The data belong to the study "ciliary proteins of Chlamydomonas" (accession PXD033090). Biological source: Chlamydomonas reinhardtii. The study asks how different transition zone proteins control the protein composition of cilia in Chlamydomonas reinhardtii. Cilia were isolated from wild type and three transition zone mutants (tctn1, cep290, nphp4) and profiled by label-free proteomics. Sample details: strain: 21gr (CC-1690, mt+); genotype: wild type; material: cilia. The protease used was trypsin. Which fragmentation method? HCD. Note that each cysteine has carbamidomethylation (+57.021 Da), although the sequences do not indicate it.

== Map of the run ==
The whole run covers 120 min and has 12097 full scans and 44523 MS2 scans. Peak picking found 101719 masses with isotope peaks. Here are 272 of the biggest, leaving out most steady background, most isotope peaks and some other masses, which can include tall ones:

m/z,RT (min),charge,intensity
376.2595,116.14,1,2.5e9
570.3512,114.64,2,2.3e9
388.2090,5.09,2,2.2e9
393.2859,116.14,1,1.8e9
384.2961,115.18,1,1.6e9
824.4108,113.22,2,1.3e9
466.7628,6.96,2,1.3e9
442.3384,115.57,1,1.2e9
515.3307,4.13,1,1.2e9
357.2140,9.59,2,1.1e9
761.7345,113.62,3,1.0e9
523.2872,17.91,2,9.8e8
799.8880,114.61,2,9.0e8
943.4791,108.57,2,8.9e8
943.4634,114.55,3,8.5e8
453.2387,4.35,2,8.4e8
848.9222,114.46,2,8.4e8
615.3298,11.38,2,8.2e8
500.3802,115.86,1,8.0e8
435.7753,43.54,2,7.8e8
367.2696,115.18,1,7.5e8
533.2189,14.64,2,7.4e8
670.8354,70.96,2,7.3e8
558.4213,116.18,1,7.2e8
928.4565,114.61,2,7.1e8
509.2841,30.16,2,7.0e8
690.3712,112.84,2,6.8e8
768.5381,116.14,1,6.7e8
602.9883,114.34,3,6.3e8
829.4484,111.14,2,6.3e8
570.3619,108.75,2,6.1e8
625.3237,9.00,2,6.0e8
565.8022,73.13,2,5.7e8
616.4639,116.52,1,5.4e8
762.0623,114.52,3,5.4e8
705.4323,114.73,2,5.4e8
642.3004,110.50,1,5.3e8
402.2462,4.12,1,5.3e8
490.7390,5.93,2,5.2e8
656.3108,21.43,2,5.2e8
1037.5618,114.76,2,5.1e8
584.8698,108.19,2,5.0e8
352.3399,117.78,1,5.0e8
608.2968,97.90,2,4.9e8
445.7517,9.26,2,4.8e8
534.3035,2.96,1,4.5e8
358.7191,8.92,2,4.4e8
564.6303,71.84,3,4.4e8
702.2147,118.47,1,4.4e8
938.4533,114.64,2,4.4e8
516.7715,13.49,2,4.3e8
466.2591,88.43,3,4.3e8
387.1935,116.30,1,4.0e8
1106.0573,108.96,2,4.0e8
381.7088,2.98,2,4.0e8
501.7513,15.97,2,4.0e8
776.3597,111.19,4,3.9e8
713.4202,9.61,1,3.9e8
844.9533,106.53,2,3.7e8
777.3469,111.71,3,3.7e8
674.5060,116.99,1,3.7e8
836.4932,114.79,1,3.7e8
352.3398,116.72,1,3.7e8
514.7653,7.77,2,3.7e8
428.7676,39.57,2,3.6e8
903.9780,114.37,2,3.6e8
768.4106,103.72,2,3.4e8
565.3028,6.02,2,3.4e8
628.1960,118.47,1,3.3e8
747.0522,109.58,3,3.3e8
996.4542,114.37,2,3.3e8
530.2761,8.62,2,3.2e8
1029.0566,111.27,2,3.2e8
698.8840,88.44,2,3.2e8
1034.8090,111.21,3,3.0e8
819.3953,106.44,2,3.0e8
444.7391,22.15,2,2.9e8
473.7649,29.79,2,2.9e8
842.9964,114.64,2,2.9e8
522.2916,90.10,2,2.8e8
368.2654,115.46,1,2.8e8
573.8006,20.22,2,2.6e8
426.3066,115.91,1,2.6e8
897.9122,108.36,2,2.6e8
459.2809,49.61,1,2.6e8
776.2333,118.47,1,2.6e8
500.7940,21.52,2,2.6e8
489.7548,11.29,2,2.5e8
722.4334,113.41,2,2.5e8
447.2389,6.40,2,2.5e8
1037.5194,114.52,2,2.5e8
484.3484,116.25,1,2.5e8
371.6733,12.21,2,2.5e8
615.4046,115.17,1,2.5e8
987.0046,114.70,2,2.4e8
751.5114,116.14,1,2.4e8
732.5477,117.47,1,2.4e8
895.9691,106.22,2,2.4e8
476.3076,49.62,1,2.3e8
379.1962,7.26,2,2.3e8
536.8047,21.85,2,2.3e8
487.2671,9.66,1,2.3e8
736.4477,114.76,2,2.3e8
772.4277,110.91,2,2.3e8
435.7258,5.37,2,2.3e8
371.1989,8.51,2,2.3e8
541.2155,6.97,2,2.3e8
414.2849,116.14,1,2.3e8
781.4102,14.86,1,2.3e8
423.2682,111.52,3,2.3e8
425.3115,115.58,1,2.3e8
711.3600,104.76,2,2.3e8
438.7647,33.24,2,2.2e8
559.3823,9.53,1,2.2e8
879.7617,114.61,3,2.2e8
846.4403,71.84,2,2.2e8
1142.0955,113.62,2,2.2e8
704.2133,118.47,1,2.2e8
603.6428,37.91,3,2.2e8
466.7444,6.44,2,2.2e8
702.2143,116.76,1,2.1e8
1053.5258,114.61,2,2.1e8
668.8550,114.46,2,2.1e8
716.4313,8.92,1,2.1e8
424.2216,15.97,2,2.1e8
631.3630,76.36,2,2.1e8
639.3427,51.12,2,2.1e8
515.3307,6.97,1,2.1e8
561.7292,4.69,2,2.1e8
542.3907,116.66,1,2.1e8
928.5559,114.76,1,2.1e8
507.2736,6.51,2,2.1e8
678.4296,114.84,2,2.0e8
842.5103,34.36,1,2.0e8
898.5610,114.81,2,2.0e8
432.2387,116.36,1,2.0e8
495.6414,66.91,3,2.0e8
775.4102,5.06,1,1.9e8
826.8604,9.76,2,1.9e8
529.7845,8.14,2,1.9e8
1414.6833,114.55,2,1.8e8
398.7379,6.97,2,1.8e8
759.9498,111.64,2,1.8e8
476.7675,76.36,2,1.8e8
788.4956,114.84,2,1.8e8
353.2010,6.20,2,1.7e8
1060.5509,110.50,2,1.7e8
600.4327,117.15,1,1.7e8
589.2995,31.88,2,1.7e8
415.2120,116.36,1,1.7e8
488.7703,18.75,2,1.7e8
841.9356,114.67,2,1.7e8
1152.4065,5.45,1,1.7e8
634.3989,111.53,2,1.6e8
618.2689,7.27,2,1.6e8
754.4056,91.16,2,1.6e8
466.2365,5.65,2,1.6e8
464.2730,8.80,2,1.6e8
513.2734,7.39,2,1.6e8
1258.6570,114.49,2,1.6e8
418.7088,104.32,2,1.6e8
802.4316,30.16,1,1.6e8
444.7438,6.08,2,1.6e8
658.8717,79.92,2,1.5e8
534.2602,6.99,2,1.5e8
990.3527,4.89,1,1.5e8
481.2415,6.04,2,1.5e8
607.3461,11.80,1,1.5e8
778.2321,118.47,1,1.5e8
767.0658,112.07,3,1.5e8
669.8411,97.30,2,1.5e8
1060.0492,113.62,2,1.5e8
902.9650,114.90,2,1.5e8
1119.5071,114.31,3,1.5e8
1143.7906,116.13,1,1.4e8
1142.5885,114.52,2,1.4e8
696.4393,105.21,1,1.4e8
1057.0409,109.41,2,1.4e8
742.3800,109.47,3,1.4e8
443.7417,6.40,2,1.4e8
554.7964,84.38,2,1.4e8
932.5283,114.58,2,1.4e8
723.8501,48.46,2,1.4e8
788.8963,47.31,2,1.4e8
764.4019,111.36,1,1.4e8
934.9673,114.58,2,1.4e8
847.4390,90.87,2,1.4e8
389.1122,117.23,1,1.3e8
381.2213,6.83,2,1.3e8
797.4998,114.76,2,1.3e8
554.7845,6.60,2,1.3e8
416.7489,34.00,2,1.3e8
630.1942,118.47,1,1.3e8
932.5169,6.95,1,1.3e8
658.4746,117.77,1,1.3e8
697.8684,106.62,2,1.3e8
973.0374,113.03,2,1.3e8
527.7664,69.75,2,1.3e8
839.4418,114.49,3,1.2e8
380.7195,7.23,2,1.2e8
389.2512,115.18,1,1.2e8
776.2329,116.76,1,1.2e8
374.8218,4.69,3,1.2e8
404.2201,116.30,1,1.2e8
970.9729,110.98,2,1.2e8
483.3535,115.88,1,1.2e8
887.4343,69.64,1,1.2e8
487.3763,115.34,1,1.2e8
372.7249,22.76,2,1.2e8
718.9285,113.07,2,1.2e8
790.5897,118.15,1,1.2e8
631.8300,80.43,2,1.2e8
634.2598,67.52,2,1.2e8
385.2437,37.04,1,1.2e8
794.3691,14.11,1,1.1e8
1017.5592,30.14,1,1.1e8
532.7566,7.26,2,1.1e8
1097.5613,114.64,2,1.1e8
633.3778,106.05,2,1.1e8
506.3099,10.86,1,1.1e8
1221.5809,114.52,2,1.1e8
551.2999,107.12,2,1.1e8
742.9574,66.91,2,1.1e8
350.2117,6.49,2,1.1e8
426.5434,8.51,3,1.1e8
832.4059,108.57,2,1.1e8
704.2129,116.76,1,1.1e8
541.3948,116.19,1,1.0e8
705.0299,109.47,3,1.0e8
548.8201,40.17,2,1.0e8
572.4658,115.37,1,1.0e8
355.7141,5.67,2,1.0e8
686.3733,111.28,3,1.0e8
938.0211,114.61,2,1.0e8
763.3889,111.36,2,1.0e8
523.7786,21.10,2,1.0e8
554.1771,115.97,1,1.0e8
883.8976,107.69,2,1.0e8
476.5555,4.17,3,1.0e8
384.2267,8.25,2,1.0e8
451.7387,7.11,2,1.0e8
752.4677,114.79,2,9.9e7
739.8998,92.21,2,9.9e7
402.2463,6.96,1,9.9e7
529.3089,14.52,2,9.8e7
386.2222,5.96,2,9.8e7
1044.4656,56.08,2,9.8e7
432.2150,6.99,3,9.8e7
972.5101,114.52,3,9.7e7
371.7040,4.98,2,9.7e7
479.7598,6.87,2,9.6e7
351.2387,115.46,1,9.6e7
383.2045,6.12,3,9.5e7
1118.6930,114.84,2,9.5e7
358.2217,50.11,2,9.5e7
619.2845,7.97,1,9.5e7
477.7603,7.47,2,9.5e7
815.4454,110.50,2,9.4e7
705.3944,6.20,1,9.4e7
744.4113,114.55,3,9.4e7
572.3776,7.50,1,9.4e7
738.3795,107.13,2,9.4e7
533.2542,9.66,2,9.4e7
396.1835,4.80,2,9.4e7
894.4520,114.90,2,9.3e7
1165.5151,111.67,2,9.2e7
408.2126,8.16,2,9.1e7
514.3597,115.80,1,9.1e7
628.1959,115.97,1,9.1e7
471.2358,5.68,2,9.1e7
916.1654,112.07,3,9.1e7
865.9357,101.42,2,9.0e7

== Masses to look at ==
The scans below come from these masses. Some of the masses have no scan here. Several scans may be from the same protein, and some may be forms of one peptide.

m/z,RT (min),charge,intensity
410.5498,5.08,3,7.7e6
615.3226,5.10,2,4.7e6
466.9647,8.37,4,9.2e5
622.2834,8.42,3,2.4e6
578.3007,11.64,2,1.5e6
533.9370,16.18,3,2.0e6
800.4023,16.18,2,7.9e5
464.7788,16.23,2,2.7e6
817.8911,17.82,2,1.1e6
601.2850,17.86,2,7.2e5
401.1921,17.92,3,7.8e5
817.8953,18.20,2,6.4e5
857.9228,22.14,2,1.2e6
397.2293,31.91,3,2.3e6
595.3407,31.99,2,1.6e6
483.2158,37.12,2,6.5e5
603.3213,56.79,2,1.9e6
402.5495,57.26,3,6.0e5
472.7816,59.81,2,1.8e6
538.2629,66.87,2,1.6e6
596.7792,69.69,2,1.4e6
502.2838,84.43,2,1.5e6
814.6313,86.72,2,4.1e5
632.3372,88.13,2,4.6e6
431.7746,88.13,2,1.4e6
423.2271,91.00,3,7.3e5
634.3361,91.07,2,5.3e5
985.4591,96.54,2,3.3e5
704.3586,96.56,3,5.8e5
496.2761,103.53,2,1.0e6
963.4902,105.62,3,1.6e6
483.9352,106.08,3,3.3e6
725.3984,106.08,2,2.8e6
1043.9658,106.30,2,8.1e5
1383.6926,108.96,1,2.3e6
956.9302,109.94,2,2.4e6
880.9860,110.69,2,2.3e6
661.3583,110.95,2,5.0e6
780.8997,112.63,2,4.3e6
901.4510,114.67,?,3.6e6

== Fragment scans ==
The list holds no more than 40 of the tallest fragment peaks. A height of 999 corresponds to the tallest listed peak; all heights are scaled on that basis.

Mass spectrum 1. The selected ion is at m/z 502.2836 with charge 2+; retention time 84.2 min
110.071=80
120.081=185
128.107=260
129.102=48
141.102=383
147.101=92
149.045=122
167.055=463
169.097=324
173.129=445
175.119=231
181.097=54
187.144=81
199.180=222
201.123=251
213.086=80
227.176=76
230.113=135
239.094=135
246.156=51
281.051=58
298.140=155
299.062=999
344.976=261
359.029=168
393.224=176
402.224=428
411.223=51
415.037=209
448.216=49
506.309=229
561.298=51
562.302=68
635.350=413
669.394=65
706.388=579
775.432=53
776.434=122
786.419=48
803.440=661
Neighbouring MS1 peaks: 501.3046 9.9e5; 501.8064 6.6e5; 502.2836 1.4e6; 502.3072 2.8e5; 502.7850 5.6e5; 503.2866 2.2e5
Candidate: VTPAELFAR (0.99)
Protein: EF-hand domain-containing protein (CHLRE_16g652400v5, A0A2K3CSY2)
Ions assigned: y1 at 175.119 | y2 at 246.156 | y3 at 393.224 | y4 at 506.309 | y5 at 635.350 | y6 at 706.388 | y7 at 803.440 | y7²⁺ at 402.224 | b2 at 201.123 | y7-NH3 at 786.419 | a2 at 173.129 | PA-CO internal at 141.102 | PA internal at 169.097 | PAE internal at 298.140 | PAEL internal at 411.223 | imm. F at 120.081

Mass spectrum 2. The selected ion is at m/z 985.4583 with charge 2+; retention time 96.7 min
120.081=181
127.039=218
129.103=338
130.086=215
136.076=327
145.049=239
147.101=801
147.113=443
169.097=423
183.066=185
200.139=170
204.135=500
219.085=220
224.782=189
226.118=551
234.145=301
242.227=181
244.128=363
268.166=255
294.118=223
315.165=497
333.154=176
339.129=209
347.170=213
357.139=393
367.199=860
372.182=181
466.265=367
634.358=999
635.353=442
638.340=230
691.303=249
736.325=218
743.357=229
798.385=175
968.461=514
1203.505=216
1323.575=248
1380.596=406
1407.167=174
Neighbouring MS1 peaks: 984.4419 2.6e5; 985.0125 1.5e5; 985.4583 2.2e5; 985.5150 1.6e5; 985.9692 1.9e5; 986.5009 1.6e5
Candidate: GSVAFGAGGGDGSGAGMPAVYGK (0.90)
Protein: EF-hand domain-containing protein (CHLRE_16g652400v5, A0A2K3CSY2)
Ions assigned: y1 at 147.113 | y2 at 204.135 | y3 at 367.199 | y4 at 466.265 | y6 at 634.358 | y15 at 1323.575 | y16 at 1380.596 | b3 at 244.128 | b4 at 315.165 | y1-H2O at 129.103 | y1-NH3 at 130.086 | b3-H2O at 226.118 | b10-H2O at 743.357 | PA internal at 169.097 | PAV internal at 268.166 | FGAG internal at 333.154 | AFGA internal at 347.170 | imm. F at 120.081 | imm. Y at 136.076

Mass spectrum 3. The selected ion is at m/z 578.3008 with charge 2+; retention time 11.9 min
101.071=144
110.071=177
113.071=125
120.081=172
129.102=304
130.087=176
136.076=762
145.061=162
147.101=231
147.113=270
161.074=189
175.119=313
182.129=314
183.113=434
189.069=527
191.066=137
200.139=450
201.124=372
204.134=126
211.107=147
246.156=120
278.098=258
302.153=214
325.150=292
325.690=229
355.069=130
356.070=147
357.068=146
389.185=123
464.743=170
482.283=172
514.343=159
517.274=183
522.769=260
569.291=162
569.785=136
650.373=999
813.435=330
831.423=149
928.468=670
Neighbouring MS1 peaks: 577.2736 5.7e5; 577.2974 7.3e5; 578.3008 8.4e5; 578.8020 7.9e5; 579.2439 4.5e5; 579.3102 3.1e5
Candidate: QVDYPAHVAR (0.99)
Protein: EF-hand domain-containing protein (CHLRE_16g652400v5, A0A2K3CSY2)
Ions assigned: y1 at 175.119 | y2 at 246.156 | y4 at 482.283 | y6 at 650.373 | y6²⁺ at 325.690 | y7 at 813.435 | y8 at 928.468 | b2-NH3 at 211.107 | b3-H2O at 325.150 | a1 at 101.071 | a2 at 200.139 | prec-H2O²⁺ at 569.291 | prec-NH3²⁺ at 569.785 | imm. H at 110.071 | imm. Y at 136.076

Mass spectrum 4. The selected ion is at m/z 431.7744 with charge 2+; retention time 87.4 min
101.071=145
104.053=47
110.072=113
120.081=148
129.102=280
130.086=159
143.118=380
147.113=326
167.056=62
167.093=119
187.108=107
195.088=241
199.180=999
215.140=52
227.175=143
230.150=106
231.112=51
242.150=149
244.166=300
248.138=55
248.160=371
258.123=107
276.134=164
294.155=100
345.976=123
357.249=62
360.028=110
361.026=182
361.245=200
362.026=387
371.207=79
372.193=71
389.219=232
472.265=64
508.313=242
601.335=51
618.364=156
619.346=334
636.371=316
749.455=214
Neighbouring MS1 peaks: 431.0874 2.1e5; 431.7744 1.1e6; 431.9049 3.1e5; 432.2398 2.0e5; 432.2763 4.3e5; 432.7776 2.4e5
Candidate: LLQFLTK (0.99)
Protein: EF-hand domain-containing protein (CHLRE_16g652400v5, A0A2K3CSY2)
Ions assigned: y1 at 147.113 | y2 at 248.160 | y3 at 361.245 | y4 at 508.313 | y5 at 636.371 | y6 at 749.455 | b2 at 227.175 | y1-H2O at 129.102 | y1-NH3 at 130.086 | y2-H2O at 230.150 | y5-H2O at 618.364 | y5-NH3 at 619.346 | a2 at 199.180 | LT internal at 215.140 | LQ internal at 242.150 | QF-CO internal at 248.138 | QF internal at 276.134 | LQF internal at 389.219 | imm. Q at 101.071 | imm. F at 120.081

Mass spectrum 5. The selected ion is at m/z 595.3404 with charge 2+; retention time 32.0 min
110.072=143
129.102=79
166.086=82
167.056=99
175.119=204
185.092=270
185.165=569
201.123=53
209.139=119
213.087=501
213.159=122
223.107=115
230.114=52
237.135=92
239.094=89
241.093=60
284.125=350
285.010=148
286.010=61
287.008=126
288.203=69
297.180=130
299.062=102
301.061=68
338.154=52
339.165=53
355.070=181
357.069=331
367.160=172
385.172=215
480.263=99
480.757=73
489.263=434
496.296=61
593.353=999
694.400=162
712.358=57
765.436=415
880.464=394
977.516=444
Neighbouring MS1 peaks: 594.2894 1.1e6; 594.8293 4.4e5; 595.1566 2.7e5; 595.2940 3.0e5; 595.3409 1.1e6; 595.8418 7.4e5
Candidate: LVPDATPAHIR (0.99)
Protein: EF-hand domain-containing protein (CHLRE_16g652400v5, A0A2K3CSY2)
Ions assigned: y1 at 175.119 | y2 at 288.203 | y4 at 496.296 | y5 at 593.353 | y5²⁺ at 297.180 | y6 at 694.400 | y7 at 765.436 | y8 at 880.464 | y9 at 977.516 | y9²⁺ at 489.263 | b2 at 213.159 | a2 at 185.165 | PD-CO internal at 185.092 | PD internal at 213.087 | PDA internal at 284.125 | PDAT internal at 385.172 | imm. H at 110.072

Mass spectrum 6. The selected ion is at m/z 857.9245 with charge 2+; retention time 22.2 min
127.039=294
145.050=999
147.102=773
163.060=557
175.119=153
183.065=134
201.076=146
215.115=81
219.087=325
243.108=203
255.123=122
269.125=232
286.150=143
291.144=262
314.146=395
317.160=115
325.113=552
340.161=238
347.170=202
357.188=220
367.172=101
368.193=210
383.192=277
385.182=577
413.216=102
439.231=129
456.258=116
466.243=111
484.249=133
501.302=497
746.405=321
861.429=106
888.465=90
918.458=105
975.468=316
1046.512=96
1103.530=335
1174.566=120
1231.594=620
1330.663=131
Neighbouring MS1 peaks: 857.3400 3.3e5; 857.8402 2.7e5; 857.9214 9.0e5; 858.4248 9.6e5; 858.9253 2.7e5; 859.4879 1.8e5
Candidate: GGGAAAVGAGAGGN[Deamidated]GSTPTGVK (0.99)
Protein: EF-hand domain-containing protein (CHLRE_16g652400v5, A0A2K3CSY2)
Ions assigned: y5 at 501.302 | y8 at 746.405 | y9 at 861.429 | y10 at 918.458 | y11 at 975.468 | y12 at 1046.512 | y13 at 1103.530 | y14 at 1174.566 | y15 at 1231.594 | y16 at 1330.663 | b4 at 243.108 | b5 at 314.146 | b6 at 385.182 | b7 at 484.249 | b6-H2O at 367.172 | b7-H2O at 466.243 | a4 at 215.115 | a5 at 286.150 | a6 at 357.188 | a7 at 456.258

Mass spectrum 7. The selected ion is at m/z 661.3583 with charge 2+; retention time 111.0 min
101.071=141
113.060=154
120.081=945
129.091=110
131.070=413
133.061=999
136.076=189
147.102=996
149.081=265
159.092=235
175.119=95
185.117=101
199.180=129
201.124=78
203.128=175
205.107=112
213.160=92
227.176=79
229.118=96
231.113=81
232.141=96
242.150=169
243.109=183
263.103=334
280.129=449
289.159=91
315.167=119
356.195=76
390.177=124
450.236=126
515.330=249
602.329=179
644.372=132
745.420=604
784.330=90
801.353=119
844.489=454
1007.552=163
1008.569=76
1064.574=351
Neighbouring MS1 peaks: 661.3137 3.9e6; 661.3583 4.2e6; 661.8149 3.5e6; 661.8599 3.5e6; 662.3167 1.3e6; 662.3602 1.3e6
Candidate: SGLGYVTEGLLGR (0.99)
Protein: EF-hand domain-containing protein (CHLRE_16g652400v5, A0A2K3CSY2)
Ions assigned: y1 at 175.119 | y2 at 232.141 | y5 at 515.330 | y6 at 644.372 | y7 at 745.420 | y8 at 844.489 | y9 at 1007.552 | y10 at 1064.574 | b4 at 315.167 | imm. Y at 136.076

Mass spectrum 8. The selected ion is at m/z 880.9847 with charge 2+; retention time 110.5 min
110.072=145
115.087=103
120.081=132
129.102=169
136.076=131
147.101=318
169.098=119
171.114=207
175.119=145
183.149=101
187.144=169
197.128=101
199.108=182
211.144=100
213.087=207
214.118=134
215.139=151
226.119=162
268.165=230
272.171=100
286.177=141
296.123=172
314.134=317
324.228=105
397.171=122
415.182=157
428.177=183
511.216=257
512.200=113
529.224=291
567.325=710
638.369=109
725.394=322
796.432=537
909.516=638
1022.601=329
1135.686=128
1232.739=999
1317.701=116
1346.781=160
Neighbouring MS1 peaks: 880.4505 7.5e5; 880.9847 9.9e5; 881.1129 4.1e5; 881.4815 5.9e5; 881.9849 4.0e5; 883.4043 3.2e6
Candidate: TPDTNPLLLASAPPTPR (0.99)
Protein: EF-hand domain-containing protein (CHLRE_16g652400v5, A0A2K3CSY2)
Ions assigned: y1 at 175.119 | y2 at 272.171 | y5 at 567.325 | y6 at 638.369 | y7 at 725.394 | y8 at 796.432 | y9 at 909.516 | y10 at 1022.601 | y11 at 1135.686 | y12 at 1232.739 | y13 at 1346.781 | b2 at 199.108 | b3 at 314.134 | b4 at 415.182 | b5 at 529.224 | b3-H2O at 296.123 | b4-H2O at 397.171 | b5-H2O at 511.216 | b5-NH3 at 512.200 | a2 at 171.114 | AP internal at 169.098 | PL-CO internal at 183.149 | PL internal at 211.144 | PD internal at 213.087 | PLL internal at 324.228 | PDTN internal at 428.177

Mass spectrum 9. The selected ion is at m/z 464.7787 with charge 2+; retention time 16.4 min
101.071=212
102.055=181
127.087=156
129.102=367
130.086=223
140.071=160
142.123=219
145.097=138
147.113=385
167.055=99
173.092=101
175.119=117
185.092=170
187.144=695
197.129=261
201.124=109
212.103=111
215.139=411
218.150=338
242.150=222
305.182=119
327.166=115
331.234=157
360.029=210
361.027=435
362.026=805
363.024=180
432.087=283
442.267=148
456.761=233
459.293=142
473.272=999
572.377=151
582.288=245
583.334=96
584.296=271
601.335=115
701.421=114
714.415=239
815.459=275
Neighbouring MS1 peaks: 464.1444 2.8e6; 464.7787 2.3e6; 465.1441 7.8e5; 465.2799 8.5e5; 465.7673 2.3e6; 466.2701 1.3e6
Candidate: ITIQPAGTK (0.99)
Protein: EF-hand domain-containing protein (CHLRE_16g652400v5, A0A2K3CSY2)
Ions assigned: y1 at 147.113 | y3 at 305.182 | y5 at 473.272 | y6 at 601.335 | y7 at 714.415 | y8 at 815.459 | b2 at 215.139 | y1-H2O at 129.102 | y1-NH3 at 130.086 | b2-H2O at 197.129 | a2 at 187.144 | PAGT internal at 327.166 | imm. Q at 101.071
Probably mixed in: QTEIQIAK/2 at m/z 465.77, with y2 at 218.150 | y3 at 331.234 | y4 at 459.293 | y5 at 572.377 | y6 at 701.421

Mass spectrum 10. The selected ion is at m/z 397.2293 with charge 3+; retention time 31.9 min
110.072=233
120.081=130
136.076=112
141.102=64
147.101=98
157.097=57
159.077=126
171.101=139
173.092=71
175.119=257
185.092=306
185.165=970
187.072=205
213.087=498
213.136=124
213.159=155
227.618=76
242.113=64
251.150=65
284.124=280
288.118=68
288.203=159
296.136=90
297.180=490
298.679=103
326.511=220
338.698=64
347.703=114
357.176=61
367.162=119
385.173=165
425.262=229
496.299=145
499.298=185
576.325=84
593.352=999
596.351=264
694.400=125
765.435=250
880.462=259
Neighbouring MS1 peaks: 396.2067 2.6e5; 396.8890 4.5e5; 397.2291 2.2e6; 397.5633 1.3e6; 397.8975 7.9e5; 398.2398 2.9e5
Same neutral mass as scan 5, at another charge and at about the same time. The peaks in common include that scan's y1, y2, y4, y5, y5²⁺, y6, y7 and y8.
Candidate: LVPDATPAHIR (0.99)
Protein: EF-hand domain-containing protein (CHLRE_16g652400v5, A0A2K3CSY2)
Ions assigned: y1 at 175.119 | y2 at 288.203 | y3 at 425.262 | y3²⁺ at 213.136 | y4 at 496.299 | y5 at 593.352 | y5²⁺ at 297.180 | y6 at 694.400 | y6²⁺ at 347.703 | y7 at 765.435 | y8 at 880.462 | y9³⁺ at 326.511 | b2 at 213.159 | y5-NH3 at 576.325 | y6-H2O²⁺ at 338.698 | a2 at 185.165 | DA-CO internal at 159.077 | AT internal at 173.092 | PD-CO internal at 185.092 | DA internal at 187.072 | PD internal at 213.087 | HI internal at 251.150 | PDA internal at 284.124 | DAT internal at 288.118 | PDAT internal at 385.173 | imm. H at 110.072

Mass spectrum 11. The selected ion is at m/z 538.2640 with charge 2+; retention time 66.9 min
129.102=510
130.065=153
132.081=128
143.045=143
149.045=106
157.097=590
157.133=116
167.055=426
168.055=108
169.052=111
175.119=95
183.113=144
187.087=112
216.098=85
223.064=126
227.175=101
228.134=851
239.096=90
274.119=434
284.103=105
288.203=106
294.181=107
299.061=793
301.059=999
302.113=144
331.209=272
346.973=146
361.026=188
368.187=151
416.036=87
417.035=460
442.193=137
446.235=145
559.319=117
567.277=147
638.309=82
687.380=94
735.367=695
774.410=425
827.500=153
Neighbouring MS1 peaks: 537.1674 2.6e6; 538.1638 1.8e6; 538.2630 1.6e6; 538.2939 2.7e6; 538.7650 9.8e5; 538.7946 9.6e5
Candidate: DWSQIDVGR (0.99)
Protein: EF-hand domain-containing protein (CHLRE_16g652400v5, A0A2K3CSY2)
Ions assigned: y1 at 175.119 | y3 at 331.209 | y4 at 446.235 | y5 at 559.319 | y6 at 687.380 | y7 at 774.410 | b2 at 302.113 | b2-H2O at 284.103 | a2 at 274.119

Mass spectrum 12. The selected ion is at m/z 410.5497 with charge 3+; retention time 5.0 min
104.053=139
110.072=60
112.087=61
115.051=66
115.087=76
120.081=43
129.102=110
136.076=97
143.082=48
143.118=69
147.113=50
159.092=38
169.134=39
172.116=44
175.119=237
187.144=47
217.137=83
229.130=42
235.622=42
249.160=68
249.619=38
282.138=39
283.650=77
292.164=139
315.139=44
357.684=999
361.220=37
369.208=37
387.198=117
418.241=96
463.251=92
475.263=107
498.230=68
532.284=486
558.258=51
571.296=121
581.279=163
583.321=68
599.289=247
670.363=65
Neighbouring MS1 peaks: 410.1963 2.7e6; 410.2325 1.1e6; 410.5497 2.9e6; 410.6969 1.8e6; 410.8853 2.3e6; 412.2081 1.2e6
Candidate: RPGGGSSVGGGSVR (0.90)
Protein: EF-hand domain-containing protein (CHLRE_16g652400v5, A0A2K3CSY2)
Ions assigned: y1 at 175.119 | y3 at 361.220 | y4 at 418.241 | y5 at 475.263 | y6 at 532.284 | b7 at 599.289 | y5-H2O²⁺ at 229.130 | b7-H2O at 581.279 | a7 at 571.296 | imm. R-NH3 at 112.087

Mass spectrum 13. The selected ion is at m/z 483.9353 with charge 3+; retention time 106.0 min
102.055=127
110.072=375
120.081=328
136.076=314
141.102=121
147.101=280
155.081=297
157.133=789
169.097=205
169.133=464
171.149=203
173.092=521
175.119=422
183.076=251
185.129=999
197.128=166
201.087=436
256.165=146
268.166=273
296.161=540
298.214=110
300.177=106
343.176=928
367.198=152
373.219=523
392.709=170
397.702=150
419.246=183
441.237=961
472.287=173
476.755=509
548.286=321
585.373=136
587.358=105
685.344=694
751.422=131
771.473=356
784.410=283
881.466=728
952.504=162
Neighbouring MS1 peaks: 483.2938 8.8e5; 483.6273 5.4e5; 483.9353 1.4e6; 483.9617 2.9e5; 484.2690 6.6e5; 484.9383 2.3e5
Candidate: EALALAPVHEIMR (0.99)
Protein: EF-hand domain-containing protein (CHLRE_16g652400v5, A0A2K3CSY2)
Ions assigned: y1 at 175.119 | y3 at 419.246 | y4 at 548.286 | y5 at 685.344 | y5²⁺ at 343.176 | y6 at 784.410 | y6²⁺ at 392.709 | y7 at 881.466 | y7²⁺ at 441.237 | y8 at 952.504 | y8²⁺ at 476.755 | b2 at 201.087 | b2-H2O at 183.076 | b3-H2O at 296.161 | b4-H2O at 367.198 | a1 at 102.055 | a2 at 173.092 | AP-CO internal at 141.102 | AL-CO internal at 157.133 | AP internal at 169.097 | PV-CO internal at 169.133 | AL internal at 185.129 | PV internal at 197.128 | ALA internal at 256.165 | APV internal at 268.166 | LAL internal at 298.214 | imm. H at 110.072

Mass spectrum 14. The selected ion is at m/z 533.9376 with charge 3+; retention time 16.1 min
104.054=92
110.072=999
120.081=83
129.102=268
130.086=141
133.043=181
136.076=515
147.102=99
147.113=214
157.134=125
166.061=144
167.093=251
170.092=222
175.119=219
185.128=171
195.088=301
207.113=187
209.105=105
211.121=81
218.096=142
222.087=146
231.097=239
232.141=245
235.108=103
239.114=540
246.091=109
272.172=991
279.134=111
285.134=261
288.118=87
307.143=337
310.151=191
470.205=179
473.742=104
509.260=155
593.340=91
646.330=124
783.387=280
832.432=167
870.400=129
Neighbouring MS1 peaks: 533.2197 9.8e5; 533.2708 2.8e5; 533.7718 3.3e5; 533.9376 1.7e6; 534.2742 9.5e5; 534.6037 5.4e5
Candidate: THAIVAHSEAIYCK (0.99)
Protein: EF-hand domain-containing protein (CHLRE_16g652400v5, A0A2K3CSY2)
Ions assigned: y1 at 147.113 | y2 at 307.143 | y3 at 470.205 | y7 at 870.400 | b2 at 239.114 | b3 at 310.151 | b6 at 593.340 | b9²⁺ at 473.742 | b10²⁺ at 509.260 | y1-H2O at 129.102 | y1-NH3 at 130.086 | a2 at 211.121 | AI-CO internal at 157.134 | AI internal at 185.128 | HA internal at 209.105 | SEA internal at 288.118 | imm. H at 110.072 | imm. C(cam) at 133.043 | imm. Y at 136.076

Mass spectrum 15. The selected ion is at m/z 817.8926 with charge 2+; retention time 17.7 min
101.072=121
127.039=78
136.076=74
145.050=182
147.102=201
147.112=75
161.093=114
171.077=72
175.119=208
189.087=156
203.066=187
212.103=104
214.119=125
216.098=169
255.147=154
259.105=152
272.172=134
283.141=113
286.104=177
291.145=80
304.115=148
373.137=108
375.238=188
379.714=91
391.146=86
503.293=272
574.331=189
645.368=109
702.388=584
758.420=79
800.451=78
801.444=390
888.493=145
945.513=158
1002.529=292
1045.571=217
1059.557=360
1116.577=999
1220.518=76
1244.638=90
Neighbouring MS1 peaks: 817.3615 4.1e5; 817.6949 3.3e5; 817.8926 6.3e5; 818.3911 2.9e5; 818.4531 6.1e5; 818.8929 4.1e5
Candidate: TSDSQGGGGSVGAAGASLR (0.99)
Protein: EF-hand domain-containing protein (CHLRE_16g652400v5, A0A2K3CSY2)
Ions assigned: y1 at 175.119 | y3 at 375.238 | y5 at 503.293 | y6 at 574.331 | y7 at 645.368 | y8 at 702.388 | y10 at 888.493 | y11 at 945.513 | y12 at 1002.529 | y13 at 1059.557 | y14 at 1116.577 | y15 at 1244.638 | b2 at 189.087 | b3 at 304.115 | b4 at 391.146 | b2-H2O at 171.077 | b3-H2O at 286.104 | b4-H2O at 373.137 | a2 at 161.093 | SD internal at 203.066 | SQ internal at 216.098 | GGGS internal at 259.105 | imm. Q at 101.072

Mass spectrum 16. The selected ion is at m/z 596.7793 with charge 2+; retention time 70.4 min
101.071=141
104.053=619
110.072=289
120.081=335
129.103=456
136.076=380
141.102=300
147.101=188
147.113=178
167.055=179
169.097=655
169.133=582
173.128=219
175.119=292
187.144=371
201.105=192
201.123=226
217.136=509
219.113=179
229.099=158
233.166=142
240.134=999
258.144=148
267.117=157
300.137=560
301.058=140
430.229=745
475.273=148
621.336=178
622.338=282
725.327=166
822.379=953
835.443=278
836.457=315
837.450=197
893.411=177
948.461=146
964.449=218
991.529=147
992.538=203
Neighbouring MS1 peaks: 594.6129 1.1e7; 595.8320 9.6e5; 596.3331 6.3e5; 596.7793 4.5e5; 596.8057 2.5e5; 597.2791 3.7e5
Candidate: MPAAPGFNMEK (0.99)
Protein: EF-hand domain-containing protein (CHLRE_16g652400v5, A0A2K3CSY2)
Ions assigned: y1 at 147.113 | y6 at 725.327 | y7 at 822.379 | y8 at 893.411 | y9 at 964.449 | b2 at 229.099 | b3 at 300.137 | y1-H2O at 129.103 | y2-H2O at 258.144 | a2 at 201.105 | PAA internal at 240.134 | imm. M at 104.053 | imm. F at 120.081

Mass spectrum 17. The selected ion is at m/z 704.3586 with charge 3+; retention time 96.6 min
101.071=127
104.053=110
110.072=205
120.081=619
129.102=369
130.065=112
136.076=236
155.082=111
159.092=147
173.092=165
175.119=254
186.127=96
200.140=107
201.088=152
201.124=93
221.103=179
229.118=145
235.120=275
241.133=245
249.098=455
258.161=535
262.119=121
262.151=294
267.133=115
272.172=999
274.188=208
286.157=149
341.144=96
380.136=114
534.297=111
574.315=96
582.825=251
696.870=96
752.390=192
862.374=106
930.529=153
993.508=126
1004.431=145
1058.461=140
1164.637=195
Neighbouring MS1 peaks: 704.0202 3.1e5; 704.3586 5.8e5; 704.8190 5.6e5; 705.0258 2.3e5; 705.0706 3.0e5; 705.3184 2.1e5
Candidate: EAFNQQPMPHTEVVVEVR picked at isotope +1 (0.80); anything else (0.20)
Protein: EF-hand domain-containing protein (CHLRE_16g652400v5, A0A2K3CSY2), if the peptide is right
Ions assigned: y1 at 175.119 | y2 at 274.188 | y8 at 930.529 | y9²⁺ at 534.297 | y10 at 1164.637 | y10²⁺ at 582.825 | y12²⁺ at 696.870 | b2 at 201.088 | y10-NH3²⁺ at 574.315 | y13-NH3²⁺ at 752.390 | a2 at 173.092 | imm. Q at 101.071 | imm. M at 104.053 | imm. H at 110.072 | imm. F at 120.081

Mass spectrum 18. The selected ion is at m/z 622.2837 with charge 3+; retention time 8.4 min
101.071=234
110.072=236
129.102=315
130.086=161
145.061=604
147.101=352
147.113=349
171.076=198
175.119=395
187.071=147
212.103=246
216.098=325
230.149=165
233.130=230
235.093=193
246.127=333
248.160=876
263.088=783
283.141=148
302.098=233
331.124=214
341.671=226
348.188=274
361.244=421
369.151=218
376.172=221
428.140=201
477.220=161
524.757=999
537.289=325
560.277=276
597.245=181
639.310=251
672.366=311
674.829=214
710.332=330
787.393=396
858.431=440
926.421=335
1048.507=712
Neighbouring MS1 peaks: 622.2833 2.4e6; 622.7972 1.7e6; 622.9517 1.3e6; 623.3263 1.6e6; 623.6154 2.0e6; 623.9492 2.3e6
Candidate: SGADDAAGTAPYGGHGPAHR (0.90)
Protein: EF-hand domain-containing protein (CHLRE_16g652400v5, A0A2K3CSY2)
Ions assigned: y1 at 175.119 | y5 at 537.289 | y10 at 1048.507 | y10²⁺ at 524.757 | y11²⁺ at 560.277 | y13²⁺ at 639.310 | y14²⁺ at 674.829 | b2 at 145.061 | b3 at 216.098 | b4 at 331.124 | b5-H2O at 428.140 | ADD internal at 302.098 | imm. H at 110.072

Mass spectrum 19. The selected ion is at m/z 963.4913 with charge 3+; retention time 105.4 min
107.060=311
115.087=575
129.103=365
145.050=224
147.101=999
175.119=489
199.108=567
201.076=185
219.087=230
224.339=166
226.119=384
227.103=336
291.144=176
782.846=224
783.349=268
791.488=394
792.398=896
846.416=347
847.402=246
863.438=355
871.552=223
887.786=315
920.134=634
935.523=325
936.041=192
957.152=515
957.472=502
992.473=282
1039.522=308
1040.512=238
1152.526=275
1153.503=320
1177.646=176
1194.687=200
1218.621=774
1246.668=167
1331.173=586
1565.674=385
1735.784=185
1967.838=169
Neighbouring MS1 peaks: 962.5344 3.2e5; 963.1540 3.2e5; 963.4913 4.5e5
Candidate: EPPQPPRPPVVKPEWCEAPSAYAQR picked at isotope +2 (0.80); EPPQ[Deamidated]PPRPPVVKPEWCEAPSAYAQR picked at isotope +1 (0.05)
Protein: EF-hand domain-containing protein (CHLRE_16g652400v5, A0A2K3CSY2)
Ions assigned, assuming the first: y1 at 175.119 | y7 at 792.398 | y8 at 863.438 | y9 at 992.473 | y10 at 1152.526 | y13²⁺ at 782.846 | b2 at 227.103 | b11 at 1194.687 | y8-NH3 at 846.416 | b11-NH3 at 1177.646 | b18-NH3²⁺ at 1039.522 | a2 at 199.108 | prec-NH3³⁺ at 957.152 | y13²⁺ isotope at 783.349

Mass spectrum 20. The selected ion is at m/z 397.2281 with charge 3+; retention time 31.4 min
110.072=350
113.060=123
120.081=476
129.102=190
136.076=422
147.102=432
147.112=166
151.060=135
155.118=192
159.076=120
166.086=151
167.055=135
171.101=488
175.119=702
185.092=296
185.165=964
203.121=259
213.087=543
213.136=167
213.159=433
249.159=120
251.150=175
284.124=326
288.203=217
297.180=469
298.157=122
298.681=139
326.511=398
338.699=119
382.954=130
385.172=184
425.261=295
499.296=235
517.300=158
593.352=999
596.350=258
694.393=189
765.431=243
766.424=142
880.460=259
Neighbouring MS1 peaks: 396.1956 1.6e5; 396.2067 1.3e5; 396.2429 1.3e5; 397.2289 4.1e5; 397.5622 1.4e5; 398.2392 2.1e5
Same precursor as scan 10. The peaks in common include scan 10's y3, y3²⁺, y5, y5²⁺, y6, y7, y8 and y9³⁺.
Candidate: LVPDATPAHIR (0.99)
Protein: EF-hand domain-containing protein (CHLRE_16g652400v5, A0A2K3CSY2)
Ions assigned: y1 at 175.119 | y2 at 288.203 | y3 at 425.261 | y3²⁺ at 213.136 | y5 at 593.352 | y5²⁺ at 297.180 | y6 at 694.393 | y7 at 765.431 | y8 at 880.460 | y9³⁺ at 326.511 | b2 at 213.159 | y6-H2O²⁺ at 338.699 | a2 at 185.165 | PD-CO internal at 185.092 | PD internal at 213.087 | HI internal at 251.150 | PDA internal at 284.124 | PDAT internal at 385.172 | imm. H at 110.072

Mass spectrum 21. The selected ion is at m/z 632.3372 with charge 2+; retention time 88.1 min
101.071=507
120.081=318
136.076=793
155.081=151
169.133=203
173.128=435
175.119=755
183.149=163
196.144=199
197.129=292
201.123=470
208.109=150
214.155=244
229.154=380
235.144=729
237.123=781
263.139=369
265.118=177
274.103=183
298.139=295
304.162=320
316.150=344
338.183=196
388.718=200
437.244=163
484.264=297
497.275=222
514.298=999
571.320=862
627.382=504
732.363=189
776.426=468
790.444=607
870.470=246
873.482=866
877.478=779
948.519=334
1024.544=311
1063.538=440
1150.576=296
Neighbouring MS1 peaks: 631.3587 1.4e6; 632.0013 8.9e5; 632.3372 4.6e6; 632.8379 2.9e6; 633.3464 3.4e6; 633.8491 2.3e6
Candidate: LSDASYLPLER (0.99)
Protein: EF-hand domain-containing protein (CHLRE_16g652400v5, A0A2K3CSY2)
Ions assigned: y1 at 175.119 | y2 at 304.162 | y4 at 514.298 | y5 at 627.382 | y6 at 790.444 | y7 at 877.478 | y8 at 948.519 | y9 at 1063.538 | y10 at 1150.576 | b2 at 201.123 | b3 at 316.150 | y4-NH3 at 497.275 | b3-H2O at 298.139 | b7-H2O at 732.363 | a2 at 173.128 | SDA internal at 274.103 | imm. Y at 136.076

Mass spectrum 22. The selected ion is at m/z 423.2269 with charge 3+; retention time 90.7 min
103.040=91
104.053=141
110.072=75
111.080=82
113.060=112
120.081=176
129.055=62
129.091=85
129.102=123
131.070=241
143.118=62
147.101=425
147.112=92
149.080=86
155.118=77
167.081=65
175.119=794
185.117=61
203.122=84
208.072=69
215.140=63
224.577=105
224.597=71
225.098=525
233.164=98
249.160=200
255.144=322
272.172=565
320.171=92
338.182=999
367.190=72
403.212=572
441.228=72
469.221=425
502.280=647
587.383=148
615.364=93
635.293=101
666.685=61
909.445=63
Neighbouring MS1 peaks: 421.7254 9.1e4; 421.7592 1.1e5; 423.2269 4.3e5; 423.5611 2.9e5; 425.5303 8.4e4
Candidate: SHLMPSLVMPR (0.99)
Protein: EF-hand domain-containing protein (CHLRE_16g652400v5, A0A2K3CSY2)
Ions assigned: y1 at 175.119 | y2 at 272.172 | y3 at 403.212 | y4 at 502.280 | y5 at 615.364 | b2 at 225.098 | b3 at 338.182 | b4 at 469.221 | y2-NH3 at 255.144 | b3-H2O at 320.171 | b6-H2O at 635.293 | a4 at 441.228 | imm. M at 104.053 | imm. H at 110.072

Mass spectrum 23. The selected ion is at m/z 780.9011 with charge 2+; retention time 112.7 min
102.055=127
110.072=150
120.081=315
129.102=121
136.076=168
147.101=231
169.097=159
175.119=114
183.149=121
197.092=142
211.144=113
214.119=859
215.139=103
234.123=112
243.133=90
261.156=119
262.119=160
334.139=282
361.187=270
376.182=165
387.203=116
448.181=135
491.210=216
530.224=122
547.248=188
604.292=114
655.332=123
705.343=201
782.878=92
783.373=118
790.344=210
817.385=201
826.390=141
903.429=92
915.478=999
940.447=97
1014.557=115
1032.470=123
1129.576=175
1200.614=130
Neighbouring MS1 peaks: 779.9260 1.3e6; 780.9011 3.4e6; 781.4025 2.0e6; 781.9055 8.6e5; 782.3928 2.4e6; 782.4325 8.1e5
Candidate: VNFADVPLTIDDGGK (0.99)
Protein: EF-hand domain-containing protein (CHLRE_16g652400v5, A0A2K3CSY2)
Ions assigned: y3 at 261.156 | y4 at 376.182 | y5 at 491.210 | y6 at 604.292 | y7 at 705.343 | y9 at 915.478 | y10 at 1014.557 | y11 at 1129.576 | y12 at 1200.614 | b2 at 214.119 | b3 at 361.187 | b5 at 547.248 | y1-H2O at 129.102 | b2-NH3 at 197.092 | b5-NH3 at 530.224 | PL-CO internal at 183.149 | PL internal at 211.144 | LT internal at 215.139 | NF-CO internal at 234.123 | NF internal at 262.119 | FAD internal at 334.139 | NFAD internal at 448.181 | PLTIDD internal at 655.332 | imm. F at 120.081

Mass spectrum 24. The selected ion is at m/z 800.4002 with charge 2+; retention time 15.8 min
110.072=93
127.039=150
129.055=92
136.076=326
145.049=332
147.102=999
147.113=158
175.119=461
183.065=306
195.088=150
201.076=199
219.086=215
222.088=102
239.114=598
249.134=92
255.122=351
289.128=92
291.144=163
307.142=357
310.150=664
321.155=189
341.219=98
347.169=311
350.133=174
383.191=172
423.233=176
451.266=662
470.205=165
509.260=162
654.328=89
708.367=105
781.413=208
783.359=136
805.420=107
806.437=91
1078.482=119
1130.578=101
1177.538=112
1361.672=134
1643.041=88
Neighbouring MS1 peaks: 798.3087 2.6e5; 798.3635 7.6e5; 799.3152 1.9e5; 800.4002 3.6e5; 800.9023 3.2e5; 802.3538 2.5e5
Same neutral mass as scan 14, at another charge and at about the same time. Recurring here: scan 14's b2, b3, b10²⁺, y1, y2 and y3.
Candidate: THAIVAHSEAIYCK (0.99)
Protein: EF-hand domain-containing protein (CHLRE_16g652400v5, A0A2K3CSY2)
Ions assigned: y1 at 147.113 | y2 at 307.142 | y3 at 470.205 | y5 at 654.328 | y6 at 783.359 | y9 at 1078.482 | y12 at 1361.672 | b2 at 239.114 | b3 at 310.150 | b4 at 423.233 | b10²⁺ at 509.260 | b11 at 1130.578 | imm. H at 110.072 | imm. Y at 136.076

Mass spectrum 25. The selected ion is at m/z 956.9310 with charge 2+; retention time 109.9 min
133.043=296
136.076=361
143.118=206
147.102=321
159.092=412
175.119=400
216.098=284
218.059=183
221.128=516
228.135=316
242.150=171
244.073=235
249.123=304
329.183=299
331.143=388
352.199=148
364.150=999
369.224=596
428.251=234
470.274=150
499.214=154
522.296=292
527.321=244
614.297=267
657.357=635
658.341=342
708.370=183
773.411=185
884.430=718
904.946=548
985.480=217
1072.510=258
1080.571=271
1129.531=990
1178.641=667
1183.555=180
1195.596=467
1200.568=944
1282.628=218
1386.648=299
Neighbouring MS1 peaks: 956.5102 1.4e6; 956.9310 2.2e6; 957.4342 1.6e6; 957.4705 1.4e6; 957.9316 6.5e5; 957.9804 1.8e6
Candidate: TFDYWAGSTPEGMTPPR (0.99)
Protein: EF-hand domain-containing protein (CHLRE_16g652400v5, A0A2K3CSY2)
Ions assigned: y1 at 175.119 | y3 at 369.224 | y4 at 470.274 | y6 at 658.341 | y8 at 884.430 | y9 at 985.480 | y10 at 1072.510 | y11 at 1129.531 | y12 at 1200.568 | y13 at 1386.648 | b2 at 249.123 | b3 at 364.150 | y3-NH3 at 352.199 | a2 at 221.128 | AGS internal at 216.098 | imm. Y at 136.076 | imm. W at 159.092

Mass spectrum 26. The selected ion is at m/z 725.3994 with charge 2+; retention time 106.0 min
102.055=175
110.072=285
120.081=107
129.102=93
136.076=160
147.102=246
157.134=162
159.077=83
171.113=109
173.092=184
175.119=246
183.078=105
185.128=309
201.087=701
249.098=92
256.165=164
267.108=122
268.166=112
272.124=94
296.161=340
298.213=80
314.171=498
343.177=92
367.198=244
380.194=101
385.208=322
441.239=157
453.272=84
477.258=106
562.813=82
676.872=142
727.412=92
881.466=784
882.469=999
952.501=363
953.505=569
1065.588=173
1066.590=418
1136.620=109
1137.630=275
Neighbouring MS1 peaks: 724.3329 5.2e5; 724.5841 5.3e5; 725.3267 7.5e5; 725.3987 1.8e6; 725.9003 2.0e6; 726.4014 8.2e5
Same neutral mass as scan 13, at another charge and at about the same time. The peaks in common include scan 13's b2, y1, y7, y7²⁺ and y8.
Candidate: EALALAPVHEIMR (0.99)
Protein: EF-hand domain-containing protein (CHLRE_16g652400v5, A0A2K3CSY2)
Ions assigned: y1 at 175.119 | y7 at 881.466 | y7²⁺ at 441.239 | y8 at 952.501 | y9 at 1065.588 | y10 at 1136.620 | b2 at 201.087 | b3 at 314.171 | b4 at 385.208 | b2-H2O at 183.078 | b3-H2O at 296.161 | b4-H2O at 367.198 | a1 at 102.055 | a2 at 173.092 | AL-CO internal at 157.134 | AL internal at 185.128 | HE-H2O internal at 249.098 | ALA internal at 256.165 | HE internal at 267.108 | APV internal at 268.166 | LAL internal at 298.213 | HEI internal at 380.194 | imm. H at 110.072

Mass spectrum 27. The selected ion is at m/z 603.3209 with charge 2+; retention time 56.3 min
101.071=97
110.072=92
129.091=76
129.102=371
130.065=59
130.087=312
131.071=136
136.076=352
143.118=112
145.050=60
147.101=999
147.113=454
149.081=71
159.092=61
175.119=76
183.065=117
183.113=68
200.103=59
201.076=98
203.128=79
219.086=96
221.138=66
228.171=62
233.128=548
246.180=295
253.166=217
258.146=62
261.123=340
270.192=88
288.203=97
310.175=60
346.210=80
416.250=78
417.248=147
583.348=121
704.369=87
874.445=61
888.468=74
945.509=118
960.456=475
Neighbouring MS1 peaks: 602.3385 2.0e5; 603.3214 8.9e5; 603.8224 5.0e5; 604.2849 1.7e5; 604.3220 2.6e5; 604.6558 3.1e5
Candidate: LRPWYEDVK (0.90)
Protein: EF-hand domain-containing protein (CHLRE_16g652400v5, A0A2K3CSY2)
Ions assigned: y1 at 147.113 | y2 at 246.180 | b2 at 270.192 | b7 at 960.456 | y1-H2O at 129.102 | y1-NH3 at 130.087 | y2-H2O at 228.171 | b2-NH3 at 253.166 | imm. Y at 136.076 | imm. W at 159.092

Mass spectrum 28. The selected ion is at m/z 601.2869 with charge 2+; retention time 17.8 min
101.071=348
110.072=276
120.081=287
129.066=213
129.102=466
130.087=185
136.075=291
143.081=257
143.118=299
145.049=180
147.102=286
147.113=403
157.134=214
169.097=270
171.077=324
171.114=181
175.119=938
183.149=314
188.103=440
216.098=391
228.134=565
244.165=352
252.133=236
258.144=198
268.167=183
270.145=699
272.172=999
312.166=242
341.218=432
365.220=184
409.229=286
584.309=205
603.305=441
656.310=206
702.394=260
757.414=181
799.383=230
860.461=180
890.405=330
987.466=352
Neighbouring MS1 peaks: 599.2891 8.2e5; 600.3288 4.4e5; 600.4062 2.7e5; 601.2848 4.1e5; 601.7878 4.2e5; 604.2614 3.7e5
Candidate: NTDDSFIHPR (0.90)
Protein: EF-hand domain-containing protein (CHLRE_16g652400v5, A0A2K3CSY2)
Ions assigned: y1 at 175.119 | y2 at 272.172 | y3 at 409.229 | b2 at 216.098 | a2 at 188.103 | imm. H at 110.072 | imm. F at 120.081

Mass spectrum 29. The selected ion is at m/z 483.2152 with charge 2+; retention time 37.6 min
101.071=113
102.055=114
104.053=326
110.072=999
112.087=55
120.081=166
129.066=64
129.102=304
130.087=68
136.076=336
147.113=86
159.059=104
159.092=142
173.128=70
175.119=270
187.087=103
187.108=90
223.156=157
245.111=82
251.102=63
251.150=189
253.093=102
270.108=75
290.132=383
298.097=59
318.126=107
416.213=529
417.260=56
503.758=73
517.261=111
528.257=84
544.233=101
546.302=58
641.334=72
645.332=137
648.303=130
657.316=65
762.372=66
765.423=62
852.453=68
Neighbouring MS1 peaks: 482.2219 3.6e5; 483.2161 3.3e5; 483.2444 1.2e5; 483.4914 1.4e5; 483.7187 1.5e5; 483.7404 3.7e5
Candidate: MWMTPGDK (0.99)
Protein: EF-hand domain-containing protein (CHLRE_16g652400v5, A0A2K3CSY2)
Ions assigned: y1 at 147.113 | y4 at 416.213 | y5 at 517.261 | y6 at 648.303 | b2 at 318.126 | y1-H2O at 129.102 | y1-NH3 at 130.087 | y2-NH3 at 245.111 | a2 at 290.132 | PGD internal at 270.108 | imm. M at 104.053 | imm. W at 159.092

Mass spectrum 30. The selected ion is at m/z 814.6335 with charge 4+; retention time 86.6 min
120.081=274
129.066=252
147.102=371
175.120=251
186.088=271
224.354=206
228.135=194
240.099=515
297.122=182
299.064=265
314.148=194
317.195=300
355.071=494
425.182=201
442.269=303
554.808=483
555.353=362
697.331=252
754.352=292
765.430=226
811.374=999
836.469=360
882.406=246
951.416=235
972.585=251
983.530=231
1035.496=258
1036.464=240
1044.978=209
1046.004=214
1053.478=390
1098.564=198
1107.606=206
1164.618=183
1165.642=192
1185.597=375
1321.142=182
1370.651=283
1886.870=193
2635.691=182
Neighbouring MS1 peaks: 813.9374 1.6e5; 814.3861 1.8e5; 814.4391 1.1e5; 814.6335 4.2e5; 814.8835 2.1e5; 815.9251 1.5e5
Candidate: EHSASSQQAQPWHTGASAGLGLGGGAGGGGSFSSR picked at isotope +1 (0.60); anything else (0.40)
Protein: EF-hand domain-containing protein (CHLRE_16g652400v5, A0A2K3CSY2), if the peptide is right
Ions assigned: y1 at 175.120 | y7 at 697.331 | y8 at 754.352 | y9 at 811.374 | y10 at 882.406 | y13 at 1053.478 | b4 at 425.182 | b21²⁺ at 1044.978 | b19-NH3²⁺ at 951.416 | GGA internal at 186.088 | GLG internal at 228.135 | imm. F at 120.081

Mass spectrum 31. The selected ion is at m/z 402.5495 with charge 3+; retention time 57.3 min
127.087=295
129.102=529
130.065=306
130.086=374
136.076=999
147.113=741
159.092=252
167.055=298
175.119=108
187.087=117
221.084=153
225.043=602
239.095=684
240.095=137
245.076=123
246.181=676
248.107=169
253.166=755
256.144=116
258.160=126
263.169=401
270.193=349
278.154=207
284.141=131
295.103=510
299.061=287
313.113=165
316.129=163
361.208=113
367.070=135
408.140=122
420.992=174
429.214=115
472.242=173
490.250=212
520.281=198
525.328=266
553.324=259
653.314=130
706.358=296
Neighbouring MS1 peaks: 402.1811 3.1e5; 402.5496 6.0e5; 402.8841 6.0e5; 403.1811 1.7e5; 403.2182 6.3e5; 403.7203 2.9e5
Same neutral mass as scan 27, in a different charge state. Recurring here: scan 27's b2, y1 and y2.
Candidate: LRPWYEDVK (0.99)
Protein: EF-hand domain-containing protein (CHLRE_16g652400v5, A0A2K3CSY2)
Ions assigned: y1 at 147.113 | y2 at 246.181 | y3 at 361.208 | y4 at 490.250 | y5 at 653.314 | b2 at 270.193 | b4 at 553.324 | y1-H2O at 129.102 | y1-NH3 at 130.086 | y4-H2O at 472.242 | b2-NH3 at 253.166 | b2-NH3²⁺ at 127.087 | b3-H2O²⁺ at 175.119 | a4 at 525.328 | ED internal at 245.076 | PW-CO internal at 256.144 | PW internal at 284.141 | YED internal at 408.140 | imm. Y at 136.076 | imm. W at 159.092

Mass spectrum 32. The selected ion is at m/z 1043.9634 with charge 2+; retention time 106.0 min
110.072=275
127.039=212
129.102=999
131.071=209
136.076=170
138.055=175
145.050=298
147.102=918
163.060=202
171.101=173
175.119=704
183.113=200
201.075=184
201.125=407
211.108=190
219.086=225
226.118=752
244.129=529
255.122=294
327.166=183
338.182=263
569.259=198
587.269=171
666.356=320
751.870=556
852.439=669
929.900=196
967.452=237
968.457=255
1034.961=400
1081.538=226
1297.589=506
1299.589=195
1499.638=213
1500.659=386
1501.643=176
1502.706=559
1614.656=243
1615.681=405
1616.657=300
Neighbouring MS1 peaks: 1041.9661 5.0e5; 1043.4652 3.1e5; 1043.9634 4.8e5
Candidate: EVDKDSDGCLDWSQLYR picked at isotope +1 (0.99)
Protein: EF-hand domain-containing protein (CHLRE_16g652400v5, A0A2K3CSY2)
Ions assigned: y1 at 175.119 | y2 at 338.182 | y5 at 666.356 | y6 at 852.439 | y7 at 967.452 | y10 at 1297.589 | y12 at 1499.638 | y13 at 1614.656 | b5 at 587.269 | b2-H2O at 211.108 | b5-H2O at 569.259 | a2 at 201.125 | prec-NH3²⁺ at 1034.961 | imm. Y at 136.076 | y7 isotope at 968.457

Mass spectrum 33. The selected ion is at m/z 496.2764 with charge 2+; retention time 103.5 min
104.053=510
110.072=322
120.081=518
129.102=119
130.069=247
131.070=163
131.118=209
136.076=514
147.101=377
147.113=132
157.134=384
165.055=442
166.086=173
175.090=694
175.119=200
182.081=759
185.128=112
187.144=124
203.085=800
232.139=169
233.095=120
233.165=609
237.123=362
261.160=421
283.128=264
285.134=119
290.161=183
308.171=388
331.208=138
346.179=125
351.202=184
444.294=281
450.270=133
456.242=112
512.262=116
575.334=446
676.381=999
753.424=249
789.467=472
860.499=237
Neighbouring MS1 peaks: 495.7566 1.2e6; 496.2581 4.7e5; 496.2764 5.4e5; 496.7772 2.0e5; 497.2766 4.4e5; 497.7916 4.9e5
Candidate: MAITMLVGR (0.99)
Protein: EF-hand domain-containing protein (CHLRE_16g652400v5, A0A2K3CSY2)
Ions assigned: y1 at 175.119 | y2 at 232.139 | y3 at 331.208 | y4 at 444.294 | y5 at 575.334 | y6 at 676.381 | y7 at 789.467 | y8 at 860.499 | b2 at 203.085 | a2 at 175.090 | ITM internal at 346.179 | imm. M at 104.053

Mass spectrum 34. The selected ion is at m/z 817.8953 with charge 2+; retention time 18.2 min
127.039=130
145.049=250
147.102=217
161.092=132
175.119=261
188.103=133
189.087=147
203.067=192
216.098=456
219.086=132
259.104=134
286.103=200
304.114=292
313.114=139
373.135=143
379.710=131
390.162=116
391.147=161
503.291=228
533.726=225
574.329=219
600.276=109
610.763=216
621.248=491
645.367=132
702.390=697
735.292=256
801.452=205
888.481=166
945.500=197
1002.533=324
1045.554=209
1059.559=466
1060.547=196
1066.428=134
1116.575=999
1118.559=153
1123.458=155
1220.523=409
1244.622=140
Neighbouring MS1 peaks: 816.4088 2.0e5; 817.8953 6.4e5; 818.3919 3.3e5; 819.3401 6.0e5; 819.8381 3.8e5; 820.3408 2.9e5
Same precursor as scan 15. The peaks in common include scan 15's y7, y8, y10, y11, y12, y13, y14 and y15.
Candidate: TSDSQGGGGSVGAAGASLR (0.99)
Protein: EF-hand domain-containing protein (CHLRE_16g652400v5, A0A2K3CSY2)
Ions assigned: y1 at 175.119 | y5 at 503.291 | y6 at 574.329 | y7 at 645.367 | y8 at 702.390 | y9 at 801.452 | y10 at 888.481 | y11 at 945.500 | y12 at 1002.533 | y13 at 1059.559 | y14 at 1116.575 | y15 at 1244.622 | b2 at 189.087 | b3 at 304.114 | b4 at 391.147 | b3-H2O at 286.103 | b4-H2O at 373.135 | a2 at 161.092 | SQ-CO internal at 188.103 | SD internal at 203.067 | SQ internal at 216.098 | GGGS internal at 259.104

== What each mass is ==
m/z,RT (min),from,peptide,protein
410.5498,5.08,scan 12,RPGGGSSVGGGSVR,EF-hand domain-containing protein (A0A2K3CSY2)
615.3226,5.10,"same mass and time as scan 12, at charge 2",RPGGGSSVGGGSVR,EF-hand domain-containing protein (A0A2K3CSY2)
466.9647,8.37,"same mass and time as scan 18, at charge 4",SGADDAAGTAPYGGHGPAHR,EF-hand domain-containing protein (A0A2K3CSY2)
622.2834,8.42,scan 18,SGADDAAGTAPYGGHGPAHR,EF-hand domain-containing protein (A0A2K3CSY2)
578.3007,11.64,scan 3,QVDYPAHVAR,EF-hand domain-containing protein (A0A2K3CSY2)
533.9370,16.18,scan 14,THAIVAHSEAIYCK,EF-hand domain-containing protein (A0A2K3CSY2)
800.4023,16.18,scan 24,THAIVAHSEAIYCK,EF-hand domain-containing protein (A0A2K3CSY2)
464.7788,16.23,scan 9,ITIQPAGTK,EF-hand domain-containing protein (A0A2K3CSY2)
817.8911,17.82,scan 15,TSDSQGGGGSVGAAGASLR,EF-hand domain-containing protein (A0A2K3CSY2)
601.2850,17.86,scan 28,NTDDSFIHPR,EF-hand domain-containing protein (A0A2K3CSY2)
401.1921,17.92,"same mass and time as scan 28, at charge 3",NTDDSFIHPR,EF-hand domain-containing protein (A0A2K3CSY2)
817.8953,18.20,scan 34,TSDSQGGGGSVGAAGASLR,EF-hand domain-containing protein (A0A2K3CSY2)
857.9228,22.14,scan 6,GGGAAAVGAGAGGN[Deamidated]GSTPTGVK,EF-hand domain-containing protein (A0A2K3CSY2)
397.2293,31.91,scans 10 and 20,LVPDATPAHIR,EF-hand domain-containing protein (A0A2K3CSY2)
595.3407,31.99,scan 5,LVPDATPAHIR,EF-hand domain-containing protein (A0A2K3CSY2)
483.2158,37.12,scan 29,MWMTPGDK,EF-hand domain-containing protein (A0A2K3CSY2)
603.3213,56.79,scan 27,LRPWYEDVK,EF-hand domain-containing protein (A0A2K3CSY2)
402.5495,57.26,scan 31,LRPWYEDVK,EF-hand domain-containing protein (A0A2K3CSY2)
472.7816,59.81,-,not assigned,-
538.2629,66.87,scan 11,DWSQIDVGR,EF-hand domain-containing protein (A0A2K3CSY2)
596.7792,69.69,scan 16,MPAAPGFNMEK,EF-hand domain-containing protein (A0A2K3CSY2)
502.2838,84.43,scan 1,VTPAELFAR,EF-hand domain-containing protein (A0A2K3CSY2)
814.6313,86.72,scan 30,EHSASSQQAQPWHTGASAGLGLGGGAGGGGSFSSR picked at isotope +1 (uncertain),"EF-hand domain-containing protein (A0A2K3CSY2), if the peptide is right"
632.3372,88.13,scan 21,LSDASYLPLER,EF-hand domain-containing protein (A0A2K3CSY2)
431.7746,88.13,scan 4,LLQFLTK,EF-hand domain-containing protein (A0A2K3CSY2)
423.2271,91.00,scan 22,SHLMPSLVMPR,EF-hand domain-containing protein (A0A2K3CSY2)
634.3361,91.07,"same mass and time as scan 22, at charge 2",SHLMPSLVMPR,EF-hand domain-containing protein (A0A2K3CSY2)
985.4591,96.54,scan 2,GSVAFGAGGGDGSGAGMPAVYGK,EF-hand domain-containing protein (A0A2K3CSY2)
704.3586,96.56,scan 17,EAFNQQPMPHTEVVVEVR picked at isotope +1 (uncertain),"EF-hand domain-containing protein (A0A2K3CSY2), if the peptide is right"
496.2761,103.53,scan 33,MAITMLVGR,EF-hand domain-containing protein (A0A2K3CSY2)
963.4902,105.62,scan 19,EPPQPPRPPVVKPEWCEAPSAYAQR picked at isotope +2 (uncertain),EF-hand domain-containing protein (A0A2K3CSY2)
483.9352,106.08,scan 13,EALALAPVHEIMR,EF-hand domain-containing protein (A0A2K3CSY2)
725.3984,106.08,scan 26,EALALAPVHEIMR,EF-hand domain-containing protein (A0A2K3CSY2)
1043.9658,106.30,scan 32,EVDKDSDGCLDWSQLYR picked at isotope +1,EF-hand domain-containing protein (A0A2K3CSY2)
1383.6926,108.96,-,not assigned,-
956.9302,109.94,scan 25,TFDYWAGSTPEGMTPPR,EF-hand domain-containing protein (A0A2K3CSY2)
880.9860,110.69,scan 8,TPDTNPLLLASAPPTPR,EF-hand domain-containing protein (A0A2K3CSY2)
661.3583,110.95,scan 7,SGLGYVTEGLLGR,EF-hand domain-containing protein (A0A2K3CSY2)
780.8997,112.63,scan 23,VNFADVPLTIDDGGK,EF-hand domain-containing protein (A0A2K3CSY2)
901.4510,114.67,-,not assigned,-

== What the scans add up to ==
- Scans 1, 2, 3, 4, 5, 6, 7, 8, 9, 10, 11, 12, 13, 14, 15, 16, 18, 19, 20, 21, 22, 23, 24, 25, 26, 27, 28, 29, 31, 32, 33 and 34: 26 peptides of EF-hand domain-containing protein (CHLRE_16g652400v5, A0A2K3CSY2). These scans cover residues 289-297, 324-333, 371-383, 393-414, 585-594, 642-650, 752-759, 822-846, 1025-1035, 1358-1376, 1589-1603, 1664-1674, 1677-1683, 1704-1720, 1735-1754, 1799-1812, 1910-1926, 1942-1963, 1966-1976, 2122-2138, 2143-2153, 2201-2218 and 2743-2779 of its 2863 residues. Scans 17 and 30 may belong here too.